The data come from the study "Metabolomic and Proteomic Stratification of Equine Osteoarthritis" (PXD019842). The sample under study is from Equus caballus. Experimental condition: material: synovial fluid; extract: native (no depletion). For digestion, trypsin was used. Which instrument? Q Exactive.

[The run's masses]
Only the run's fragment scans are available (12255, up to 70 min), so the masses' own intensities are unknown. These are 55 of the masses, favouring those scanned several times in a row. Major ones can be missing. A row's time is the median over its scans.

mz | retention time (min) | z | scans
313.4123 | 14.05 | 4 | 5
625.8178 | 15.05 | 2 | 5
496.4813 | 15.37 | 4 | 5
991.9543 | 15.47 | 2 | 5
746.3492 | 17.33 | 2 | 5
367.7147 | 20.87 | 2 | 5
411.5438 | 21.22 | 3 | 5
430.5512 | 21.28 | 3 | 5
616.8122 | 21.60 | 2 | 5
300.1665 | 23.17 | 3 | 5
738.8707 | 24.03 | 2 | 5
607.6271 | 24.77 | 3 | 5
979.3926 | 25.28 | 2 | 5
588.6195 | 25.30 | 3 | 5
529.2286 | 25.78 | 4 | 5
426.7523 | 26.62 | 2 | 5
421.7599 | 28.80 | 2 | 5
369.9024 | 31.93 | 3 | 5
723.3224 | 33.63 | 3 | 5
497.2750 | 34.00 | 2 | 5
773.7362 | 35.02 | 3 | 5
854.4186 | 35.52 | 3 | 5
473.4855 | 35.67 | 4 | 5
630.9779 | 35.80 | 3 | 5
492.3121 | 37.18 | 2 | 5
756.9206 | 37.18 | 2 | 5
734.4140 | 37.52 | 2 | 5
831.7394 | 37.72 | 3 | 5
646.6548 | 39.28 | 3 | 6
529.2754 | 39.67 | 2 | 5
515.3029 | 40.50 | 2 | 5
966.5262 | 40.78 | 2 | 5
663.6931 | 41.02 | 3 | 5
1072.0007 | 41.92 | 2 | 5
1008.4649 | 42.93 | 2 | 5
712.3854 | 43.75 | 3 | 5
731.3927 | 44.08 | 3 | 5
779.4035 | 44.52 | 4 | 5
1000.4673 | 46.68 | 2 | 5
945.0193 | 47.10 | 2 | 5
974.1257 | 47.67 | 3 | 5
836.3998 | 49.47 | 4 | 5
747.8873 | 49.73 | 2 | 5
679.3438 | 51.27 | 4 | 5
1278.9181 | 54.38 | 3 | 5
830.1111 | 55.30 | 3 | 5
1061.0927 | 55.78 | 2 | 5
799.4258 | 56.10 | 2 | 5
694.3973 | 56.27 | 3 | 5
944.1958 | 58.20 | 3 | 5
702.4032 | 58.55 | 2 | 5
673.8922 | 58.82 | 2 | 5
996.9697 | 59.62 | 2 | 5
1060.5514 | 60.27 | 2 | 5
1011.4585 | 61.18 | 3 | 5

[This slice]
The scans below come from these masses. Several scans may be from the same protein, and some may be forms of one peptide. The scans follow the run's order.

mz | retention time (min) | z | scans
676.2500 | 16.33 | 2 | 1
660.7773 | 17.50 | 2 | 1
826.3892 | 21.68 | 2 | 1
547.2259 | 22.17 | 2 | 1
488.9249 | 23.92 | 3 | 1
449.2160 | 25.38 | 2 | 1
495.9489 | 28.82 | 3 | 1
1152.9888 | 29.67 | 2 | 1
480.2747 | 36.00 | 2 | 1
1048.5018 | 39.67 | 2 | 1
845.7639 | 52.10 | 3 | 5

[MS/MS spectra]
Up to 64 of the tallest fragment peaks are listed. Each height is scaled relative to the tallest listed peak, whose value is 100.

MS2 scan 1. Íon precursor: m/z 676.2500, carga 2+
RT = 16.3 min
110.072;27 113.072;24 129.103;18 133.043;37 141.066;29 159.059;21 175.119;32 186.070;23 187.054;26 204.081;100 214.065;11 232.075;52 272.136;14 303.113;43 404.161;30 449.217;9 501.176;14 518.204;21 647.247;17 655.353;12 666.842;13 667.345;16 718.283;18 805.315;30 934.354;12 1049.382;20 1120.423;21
Best hit: C(+57.02)AADESAENC(+57.02)D(-18.01)K
Probability: 90%
Other candidates: none
Fragment assignments: y3 at 404.161; y4 at 518.204; y5 at 647.247; y6 at 718.283; y7 at 805.315; y8 at 934.354; y9 at 1049.382; y10 at 1120.423; b2 at 232.075; b3 at 303.113; y1-H2O at 129.103; y4-NH3 at 501.176; b2-H2O at 214.065; a1 at 133.043; a2 at 204.081

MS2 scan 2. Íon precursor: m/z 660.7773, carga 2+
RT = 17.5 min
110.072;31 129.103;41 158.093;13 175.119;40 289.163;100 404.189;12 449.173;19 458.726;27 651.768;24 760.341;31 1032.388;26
Best hit: EC(+57.02)DRPC(+57.02)VN(+0.98)GGR
Probability: 99%
Other candidates: none
Fragment assignments: y1 at 175.119; y3 at 289.163; y4 at 404.189; y7 at 760.341; y8^2 at 458.726; b8 at 1032.388; y1-NH3 at 158.093; prec-H2O^2 at 651.768

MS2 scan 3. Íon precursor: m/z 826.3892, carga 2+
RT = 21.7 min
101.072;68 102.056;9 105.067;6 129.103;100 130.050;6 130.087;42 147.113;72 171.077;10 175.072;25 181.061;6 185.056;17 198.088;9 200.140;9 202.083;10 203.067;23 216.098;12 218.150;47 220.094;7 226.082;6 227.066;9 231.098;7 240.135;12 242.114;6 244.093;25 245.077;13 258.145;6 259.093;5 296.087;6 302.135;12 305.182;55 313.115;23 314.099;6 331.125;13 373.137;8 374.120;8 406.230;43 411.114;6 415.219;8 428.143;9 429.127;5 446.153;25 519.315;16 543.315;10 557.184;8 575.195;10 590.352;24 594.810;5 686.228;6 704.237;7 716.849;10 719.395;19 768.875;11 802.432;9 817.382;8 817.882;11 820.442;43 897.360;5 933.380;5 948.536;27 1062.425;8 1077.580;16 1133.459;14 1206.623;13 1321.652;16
Best hit: DSQDEEKTEALTSAK
Probability: 99%
Other candidates: none
Fragment assignments: y1 at 147.113; y2 at 218.150; y3 at 305.182; y4 at 406.230; y5 at 519.315; y6 at 590.352; y7 at 719.395; y8 at 820.442; y9 at 948.536; y10 at 1077.580; y11 at 1206.623; y12 at 1321.652; y14^2 at 768.875; b2 at 203.067; b3 at 331.125; b4 at 446.153; b5 at 575.195; b6 at 704.237; b8 at 933.380; b9 at 1062.425; b10 at 1133.459; y1-H2O at 129.103; y1-NH3 at 130.087; y2-H2O at 200.140; y8-H2O at 802.432; y11-H2O^2 at 594.810; y13-NH3^2 at 716.849; b2-H2O at 185.056; b3-H2O at 313.115; b3-NH3 at 314.099; b4-H2O at 428.143; b4-NH3 at 429.127; b5-H2O at 557.184; b6-H2O at 686.228; a2 at 175.072; prec-H2O^2 at 817.382; prec-NH3^2 at 817.882; int SQ-H2O at 198.088; int SQ at 216.098; int DE-H2O at 227.066; int TE at 231.098; int EK-H2O at 240.135; int QD at 244.093; int DE at 245.077; int EK at 258.145; int EE at 259.093; int TEA at 302.135; int QDE at 373.137; int DEE at 374.120; int TEAL at 415.219; Imm-Q at 101.072; Imm-E at 102.056

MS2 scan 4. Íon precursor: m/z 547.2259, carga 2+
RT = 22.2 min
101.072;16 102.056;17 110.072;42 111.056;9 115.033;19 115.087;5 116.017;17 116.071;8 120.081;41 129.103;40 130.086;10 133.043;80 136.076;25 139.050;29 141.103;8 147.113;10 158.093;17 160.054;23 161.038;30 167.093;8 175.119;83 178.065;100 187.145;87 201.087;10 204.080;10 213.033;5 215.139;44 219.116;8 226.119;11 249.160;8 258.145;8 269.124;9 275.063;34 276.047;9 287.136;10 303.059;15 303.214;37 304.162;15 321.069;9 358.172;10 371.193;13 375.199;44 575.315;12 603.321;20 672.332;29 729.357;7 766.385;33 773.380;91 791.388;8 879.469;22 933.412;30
Best hit: C(+57.02)C(+57.02)TD(-18.01)SLAER
Probability: 85%
Other candidates: none
Fragment assignments: y1 at 175.119; y2 at 304.162; y3 at 375.199; y5 at 575.315; y6 at 672.332; y7 at 773.380; y8 at 933.412; b2 at 321.069; y1-NH3 at 158.093; y2-NH3 at 287.136; y3-NH3 at 358.172; b2-H2O at 303.059; a1 at 133.043; Imm-E at 102.056

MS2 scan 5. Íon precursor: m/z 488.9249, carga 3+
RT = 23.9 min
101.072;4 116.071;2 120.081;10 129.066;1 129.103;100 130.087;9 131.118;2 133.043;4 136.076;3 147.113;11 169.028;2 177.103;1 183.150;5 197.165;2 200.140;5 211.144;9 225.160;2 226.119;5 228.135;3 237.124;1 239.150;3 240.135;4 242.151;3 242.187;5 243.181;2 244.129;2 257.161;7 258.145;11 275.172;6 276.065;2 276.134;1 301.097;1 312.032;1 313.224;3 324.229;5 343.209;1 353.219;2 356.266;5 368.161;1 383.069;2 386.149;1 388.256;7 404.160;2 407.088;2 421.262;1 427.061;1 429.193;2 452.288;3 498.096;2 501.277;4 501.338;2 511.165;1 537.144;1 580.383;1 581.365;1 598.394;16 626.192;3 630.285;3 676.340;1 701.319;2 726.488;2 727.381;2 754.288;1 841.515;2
Best hit: LKAC(+47.98)C(+57.02)DKPLLQK
Probability: 90%
Other candidates: none
Fragment assignments: y1 at 147.113; y2 at 275.172; y3 at 388.256; y4 at 501.338; y5 at 598.394; y6 at 726.488; y7 at 841.515; y7^2 at 421.262; y8^2 at 501.277; y11^2 at 676.340; b2 at 242.187; b3 at 313.224; y1-H2O at 129.103; y1-NH3 at 130.087; y2-H2O at 257.161; y2-NH3 at 258.145; y5-NH3 at 581.365; b2-NH3 at 225.160; int PLL at 324.229; int AC(+47.98)C(+57.02) at 383.069; int C(+57.02)DK at 404.160; int C(+47.98)C(+57.02)D at 427.061; int PLLQ at 452.288; int AC(+47.98)C(+57.02)D at 498.096; int KAC(+47.98)C(+57.02) at 511.165; Imm-Q at 101.072; Imm-C(cam) at 133.043

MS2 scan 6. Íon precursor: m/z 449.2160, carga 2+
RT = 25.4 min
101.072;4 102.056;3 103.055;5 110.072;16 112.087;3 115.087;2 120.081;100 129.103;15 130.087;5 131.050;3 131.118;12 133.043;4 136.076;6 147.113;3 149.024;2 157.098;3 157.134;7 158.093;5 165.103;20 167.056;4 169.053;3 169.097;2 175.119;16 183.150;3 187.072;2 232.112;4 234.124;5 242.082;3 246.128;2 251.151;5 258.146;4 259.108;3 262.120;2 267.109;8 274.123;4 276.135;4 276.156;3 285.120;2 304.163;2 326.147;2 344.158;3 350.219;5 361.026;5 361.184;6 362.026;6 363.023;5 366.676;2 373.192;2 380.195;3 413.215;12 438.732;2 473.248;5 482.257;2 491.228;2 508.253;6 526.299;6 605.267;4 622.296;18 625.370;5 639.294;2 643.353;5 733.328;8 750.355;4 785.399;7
Best hit: FQNFGER
Probability: 99%
Other candidates: none
Fragment assignments: y1 at 175.119; y2 at 304.163; y3 at 361.184; y4 at 508.253; y5 at 622.296; y6 at 750.355; b2 at 276.135; y1-NH3 at 158.093; y3-NH3 at 344.158; y4-NH3 at 491.228; y5-NH3 at 605.267; y6-NH3 at 733.328; y6-H2O^2 at 366.676; b2-NH3 at 259.108; int GE at 187.072; int NF-CO at 234.124; int NF at 262.120; Imm-Q at 101.072; Imm-E at 102.056; Imm-R-NH3 at 112.087; Imm-F at 120.081

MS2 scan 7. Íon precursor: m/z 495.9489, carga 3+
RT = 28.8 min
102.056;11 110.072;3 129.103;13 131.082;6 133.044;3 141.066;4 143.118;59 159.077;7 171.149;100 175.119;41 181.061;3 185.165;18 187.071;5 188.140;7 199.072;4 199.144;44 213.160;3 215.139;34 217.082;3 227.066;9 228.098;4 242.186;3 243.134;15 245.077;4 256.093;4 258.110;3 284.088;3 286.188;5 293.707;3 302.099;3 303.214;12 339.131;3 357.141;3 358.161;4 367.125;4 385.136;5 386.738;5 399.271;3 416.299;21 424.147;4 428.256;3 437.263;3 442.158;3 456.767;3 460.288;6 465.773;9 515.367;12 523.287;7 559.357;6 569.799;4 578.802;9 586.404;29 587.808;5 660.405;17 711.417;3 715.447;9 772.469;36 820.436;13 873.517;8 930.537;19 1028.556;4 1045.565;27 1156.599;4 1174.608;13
Best hit: VVIEDGTGEAVLKR
Probability: 99%
Other candidates: none
Fragment assignments: y1 at 175.119; y2 at 303.214; y3 at 416.299; y4 at 515.367; y5 at 586.404; y5^2 at 293.707; y6 at 715.447; y7 at 772.469; y7^2 at 386.738; y8 at 873.517; y8^2 at 437.263; y9 at 930.537; y9^2 at 465.773; y10 at 1045.565; y10^2 at 523.287; y11 at 1174.608; y11^2 at 587.808; b2 at 199.144; y2-NH3 at 286.188; y3-NH3 at 399.271; y8-H2O^2 at 428.256; y9-H2O^2 at 456.767; y11-H2O at 1156.599; y11-H2O^2 at 578.802; a2 at 171.149; int GT-CO at 131.082; int GT-H2O at 141.066; int GT at 159.077; int VI-CO at 185.165; int GE at 187.071; int VI at 213.160; int IE-CO at 215.139; int ED-CO at 217.082; int ED-H2O at 227.066; int LK at 242.186; int IE at 243.134; int ED at 245.077; int GEA at 258.110; int EDG-H2O at 284.088; int EDG at 302.099; int IED at 358.161; Imm-E at 102.056

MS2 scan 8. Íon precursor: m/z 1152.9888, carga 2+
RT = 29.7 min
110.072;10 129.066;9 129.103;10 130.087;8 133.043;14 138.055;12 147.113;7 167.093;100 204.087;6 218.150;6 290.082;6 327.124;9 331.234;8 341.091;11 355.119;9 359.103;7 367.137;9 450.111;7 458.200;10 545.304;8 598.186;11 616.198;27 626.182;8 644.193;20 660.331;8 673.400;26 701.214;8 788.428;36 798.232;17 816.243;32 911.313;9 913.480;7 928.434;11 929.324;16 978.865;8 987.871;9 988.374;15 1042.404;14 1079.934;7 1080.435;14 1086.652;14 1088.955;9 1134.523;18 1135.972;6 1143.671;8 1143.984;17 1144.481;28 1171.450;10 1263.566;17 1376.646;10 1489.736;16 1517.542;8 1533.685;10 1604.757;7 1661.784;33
Best hit: EC(+57.02)C(+57.02)H(+57.02)GDLLEC(+57.02)ADDRADLAK
Probability: 90%
Other candidates: none
Fragment assignments: y1 at 147.113; y2 at 218.150; y3 at 331.234; y6 at 673.400; y7 at 788.428; y10 at 1134.523; y11 at 1263.566; y12 at 1376.646; y13 at 1489.736; y14 at 1604.757; y15 at 1661.784; y16^2 at 928.434; b2 at 290.082; b3 at 450.111; b4 at 644.193; b5 at 701.214; b6 at 816.243; b7 at 929.324; b8 at 1042.404; b9 at 1171.450; b12 at 1517.542; b16^2 at 987.871; b18^2 at 1079.934; y1-H2O at 129.103; y1-NH3 at 130.087; b4-H2O at 626.182; b6-H2O at 798.232; b7-H2O at 911.313; b16-H2O^2 at 978.865; a4 at 616.198; prec-H2O^2 at 1143.984; prec-NH3^2 at 1144.481; int C(+57.02)H(+57.02)-CO at 327.124; int C(+57.02)H(+57.02) at 355.119; int H(+57.02)GD at 367.137; int ADDR at 458.200; Imm-H at 110.072; Imm-C(cam) at 133.043; b16^2+i at 988.374; b18^2+i at 1080.435

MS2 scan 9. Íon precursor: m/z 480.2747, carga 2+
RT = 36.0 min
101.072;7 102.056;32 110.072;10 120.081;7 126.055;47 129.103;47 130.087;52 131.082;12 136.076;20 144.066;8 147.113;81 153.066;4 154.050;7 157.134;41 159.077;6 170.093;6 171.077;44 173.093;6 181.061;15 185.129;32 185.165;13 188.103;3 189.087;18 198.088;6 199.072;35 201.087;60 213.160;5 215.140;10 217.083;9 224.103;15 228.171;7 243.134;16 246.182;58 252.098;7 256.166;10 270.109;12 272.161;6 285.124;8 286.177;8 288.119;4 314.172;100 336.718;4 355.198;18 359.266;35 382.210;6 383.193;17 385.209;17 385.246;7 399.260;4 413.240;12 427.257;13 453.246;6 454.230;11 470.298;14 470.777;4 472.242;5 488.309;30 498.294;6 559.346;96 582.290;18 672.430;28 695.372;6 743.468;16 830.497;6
Best hit: Q(+0.98)SALAELVK
Probability: 98%
Other candidates: none
Fragment assignments: y1 at 147.113; y2 at 246.182; y3 at 359.266; y4 at 488.309; y5 at 559.346; y6 at 672.430; y6^2 at 336.718; y7 at 743.468; y8 at 830.497; b2 at 217.083; b3 at 288.119; b5 at 472.242; y1-H2O at 129.103; y1-NH3 at 130.087; y2-H2O at 228.171; y4-H2O at 470.298; b2-H2O at 199.072; b3-H2O at 270.109; b4-H2O at 383.193; b5-H2O at 454.230; a1 at 102.056; a2 at 189.087; int SA-CO at 131.082; int AL-CO at 157.134; int SA at 159.077; int AE-CO at 173.093; int AL at 185.129; int LV-CO at 185.165; int AE at 201.087; int LV at 213.160; int EL-CO at 215.140; int EL at 243.134; int ALA at 256.166; int SAL at 272.161; int LAE at 314.172; int ALAE at 385.209; int AELV at 413.240; int LAEL at 427.257

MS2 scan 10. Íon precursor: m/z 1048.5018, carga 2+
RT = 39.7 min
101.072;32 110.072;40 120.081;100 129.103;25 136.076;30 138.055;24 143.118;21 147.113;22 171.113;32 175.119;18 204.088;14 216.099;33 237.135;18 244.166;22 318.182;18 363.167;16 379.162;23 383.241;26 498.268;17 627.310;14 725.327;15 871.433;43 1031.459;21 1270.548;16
Best hit: VAFSQYLQQC(+57.02)PFEDHVK
Probability: 99%
Other candidates: none
Fragment assignments: y1 at 147.113; y3 at 383.241; y4 at 498.268; y5 at 627.310; y7 at 871.433; y8 at 1031.459; b2 at 171.113; b3 at 318.182; y1-H2O at 129.103; y10-NH3 at 1270.548; a2 at 143.118; int SQ at 216.099; int HV at 237.135; int FSQ at 363.167; int SQY at 379.162; int PFEDHV at 725.327; Imm-Q at 101.072; Imm-H at 110.072; Imm-F at 120.081; Imm-Y at 136.076

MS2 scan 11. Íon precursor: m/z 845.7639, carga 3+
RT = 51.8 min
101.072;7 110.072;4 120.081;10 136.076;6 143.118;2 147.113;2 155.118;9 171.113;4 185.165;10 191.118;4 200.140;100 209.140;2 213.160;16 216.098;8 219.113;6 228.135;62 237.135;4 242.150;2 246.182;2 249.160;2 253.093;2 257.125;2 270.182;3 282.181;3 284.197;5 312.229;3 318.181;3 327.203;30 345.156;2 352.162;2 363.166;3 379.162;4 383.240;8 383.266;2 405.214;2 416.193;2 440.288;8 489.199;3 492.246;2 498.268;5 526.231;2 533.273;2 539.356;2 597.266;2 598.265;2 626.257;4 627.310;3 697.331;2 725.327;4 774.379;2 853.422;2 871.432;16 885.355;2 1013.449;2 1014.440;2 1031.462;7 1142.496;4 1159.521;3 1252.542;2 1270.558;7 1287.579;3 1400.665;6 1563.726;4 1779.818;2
Against scan 10, the neutral mass is about 439.28 Da heavier. Recurring here: scan 10's y1, y3, y4, y5, y7 and y8.
Best hit: (+57.02)-GLVLVAFSQYLQQC(+57.02)PFEDHVK
Probability: 75%
Other candidates: none
Fragment assignments: y1 at 147.113; y2 at 246.182; y3 at 383.240; y4 at 498.268; y5 at 627.310; y6 at 774.379; y7 at 871.432; y8 at 1031.462; y9 at 1159.521; y10 at 1287.579; y11 at 1400.665; y12 at 1563.726; b2 at 228.135; b3 at 327.203; b4 at 440.288; b5 at 539.356; y7-H2O at 853.422; y8-H2O at 1013.449; y8-NH3 at 1014.440; y9-NH3 at 1142.496; y10-NH3 at 1270.558; a2 at 200.140; int VA-CO at 143.118; int VA at 171.113; int LV-CO at 185.165; int AF-CO at 191.118; int HV-CO at 209.140; int LV at 213.160; int SQ at 216.098; int AF at 219.113; int HV at 237.135; int LQ at 242.150; int DH at 253.093; int QQ at 257.125; int LVA at 284.197; int VLV at 312.229; int VAF at 318.181; int FSQ-H2O at 345.156; int DHV at 352.162; int FSQ at 363.166; int SQY at 379.162; int VLVA at 383.266; int QYL at 405.214; int PFED at 489.199; int SQYL at 492.246; int FSQY at 526.231; int QYLQ at 533.273; int PFEDH at 626.257; int PFEDHV at 725.327; Imm-Q at 101.072; Imm-H at 110.072; Imm-F at 120.081; Imm-Y at 136.076

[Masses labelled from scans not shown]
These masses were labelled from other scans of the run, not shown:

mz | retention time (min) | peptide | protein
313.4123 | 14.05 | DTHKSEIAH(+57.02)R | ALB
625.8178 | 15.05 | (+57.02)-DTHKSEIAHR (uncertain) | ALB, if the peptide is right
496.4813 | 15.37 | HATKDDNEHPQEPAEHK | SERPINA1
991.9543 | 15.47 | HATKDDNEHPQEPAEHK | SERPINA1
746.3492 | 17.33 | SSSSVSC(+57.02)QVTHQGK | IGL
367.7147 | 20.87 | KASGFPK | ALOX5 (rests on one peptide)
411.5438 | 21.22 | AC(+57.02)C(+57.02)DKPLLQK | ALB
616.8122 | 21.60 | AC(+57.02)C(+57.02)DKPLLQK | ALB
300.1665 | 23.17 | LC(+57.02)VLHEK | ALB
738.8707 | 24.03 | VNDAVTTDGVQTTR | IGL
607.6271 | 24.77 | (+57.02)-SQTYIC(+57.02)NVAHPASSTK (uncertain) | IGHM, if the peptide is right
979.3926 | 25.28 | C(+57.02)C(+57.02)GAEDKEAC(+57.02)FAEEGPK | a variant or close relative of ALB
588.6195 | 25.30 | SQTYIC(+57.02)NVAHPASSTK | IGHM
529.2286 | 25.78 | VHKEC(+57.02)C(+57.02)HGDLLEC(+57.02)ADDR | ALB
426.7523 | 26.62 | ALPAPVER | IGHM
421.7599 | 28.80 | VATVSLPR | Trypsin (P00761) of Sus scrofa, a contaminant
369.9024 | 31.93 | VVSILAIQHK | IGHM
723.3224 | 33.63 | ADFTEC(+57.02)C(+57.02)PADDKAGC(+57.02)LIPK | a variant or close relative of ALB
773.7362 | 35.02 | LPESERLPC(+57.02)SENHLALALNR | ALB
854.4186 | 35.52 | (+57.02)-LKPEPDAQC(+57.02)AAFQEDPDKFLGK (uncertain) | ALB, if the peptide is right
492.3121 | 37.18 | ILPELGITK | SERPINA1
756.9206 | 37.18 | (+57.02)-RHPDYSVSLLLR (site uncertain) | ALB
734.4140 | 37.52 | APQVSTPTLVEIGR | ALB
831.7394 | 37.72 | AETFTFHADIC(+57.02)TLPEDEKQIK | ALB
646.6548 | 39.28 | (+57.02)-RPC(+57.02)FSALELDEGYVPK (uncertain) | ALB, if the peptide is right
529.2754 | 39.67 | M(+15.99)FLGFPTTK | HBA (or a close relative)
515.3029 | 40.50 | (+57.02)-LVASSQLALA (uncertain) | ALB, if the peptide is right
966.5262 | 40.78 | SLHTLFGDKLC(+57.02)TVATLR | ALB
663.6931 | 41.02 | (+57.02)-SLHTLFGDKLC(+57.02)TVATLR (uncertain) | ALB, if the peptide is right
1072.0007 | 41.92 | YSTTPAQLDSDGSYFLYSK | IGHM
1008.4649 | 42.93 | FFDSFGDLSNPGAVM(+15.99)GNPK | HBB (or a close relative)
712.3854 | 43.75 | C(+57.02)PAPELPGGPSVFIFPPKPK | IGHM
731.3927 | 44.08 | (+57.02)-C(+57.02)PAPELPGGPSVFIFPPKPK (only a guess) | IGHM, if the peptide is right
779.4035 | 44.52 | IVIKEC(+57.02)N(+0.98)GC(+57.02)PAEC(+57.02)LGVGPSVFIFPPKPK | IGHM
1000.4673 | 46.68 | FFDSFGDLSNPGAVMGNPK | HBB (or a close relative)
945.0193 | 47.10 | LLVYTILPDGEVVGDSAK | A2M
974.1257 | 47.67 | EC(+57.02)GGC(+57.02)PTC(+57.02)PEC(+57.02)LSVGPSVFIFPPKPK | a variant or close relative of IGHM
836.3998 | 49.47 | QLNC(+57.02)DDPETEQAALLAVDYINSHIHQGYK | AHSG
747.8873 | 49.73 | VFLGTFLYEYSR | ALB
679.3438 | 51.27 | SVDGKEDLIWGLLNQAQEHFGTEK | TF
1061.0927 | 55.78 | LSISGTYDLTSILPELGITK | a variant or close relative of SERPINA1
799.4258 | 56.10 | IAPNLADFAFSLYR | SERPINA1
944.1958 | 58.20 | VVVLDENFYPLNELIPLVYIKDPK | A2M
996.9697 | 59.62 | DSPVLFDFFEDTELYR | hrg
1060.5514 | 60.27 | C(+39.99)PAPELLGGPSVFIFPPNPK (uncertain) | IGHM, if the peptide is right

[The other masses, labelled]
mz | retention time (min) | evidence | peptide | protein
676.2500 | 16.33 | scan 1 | C(+57.02)AADESAENC(+57.02)D(-18.01)K | ALB
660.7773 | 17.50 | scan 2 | EC(+57.02)DRPC(+57.02)VN(+0.98)GGR | ATRN
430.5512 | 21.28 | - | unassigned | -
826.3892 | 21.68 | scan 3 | DSQDEEKTEALTSAK | GSN
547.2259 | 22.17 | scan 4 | C(+57.02)C(+57.02)TD(-18.01)SLAER | ALB
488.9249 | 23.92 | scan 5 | LKAC(+47.98)C(+57.02)DKPLLQK | ALB
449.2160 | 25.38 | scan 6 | FQNFGER | ALB
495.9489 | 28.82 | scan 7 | VVIEDGTGEAVLKR | Complement C3 (A0A9L0RG95)
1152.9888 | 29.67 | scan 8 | EC(+57.02)C(+57.02)H(+57.02)GDLLEC(+57.02)ADDRADLAK | ALB
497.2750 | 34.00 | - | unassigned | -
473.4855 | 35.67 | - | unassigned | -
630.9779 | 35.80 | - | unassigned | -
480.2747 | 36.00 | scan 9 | Q(+0.98)SALAELVK | ALB
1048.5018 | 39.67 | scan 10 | VAFSQYLQQC(+57.02)PFEDHVK | ALB
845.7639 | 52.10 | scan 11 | (+57.02)-GLVLVAFSQYLQQC(+57.02)PFEDHVK (uncertain) | ALB, if the peptide is right
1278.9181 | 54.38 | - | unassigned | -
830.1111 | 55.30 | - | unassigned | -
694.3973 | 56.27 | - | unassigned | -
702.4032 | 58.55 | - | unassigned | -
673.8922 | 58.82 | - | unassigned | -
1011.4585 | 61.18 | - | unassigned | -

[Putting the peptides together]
- Scans 1, 4, 5, 6, 8, 9 and 10: 7 peptides of Albumin (ALB, P35747). These scans cover residues 49-65, 77-88, 226-232, 267-285, 298-309, 499-507 and 549-557 of its 607 residues. Scan 11 may belong here too.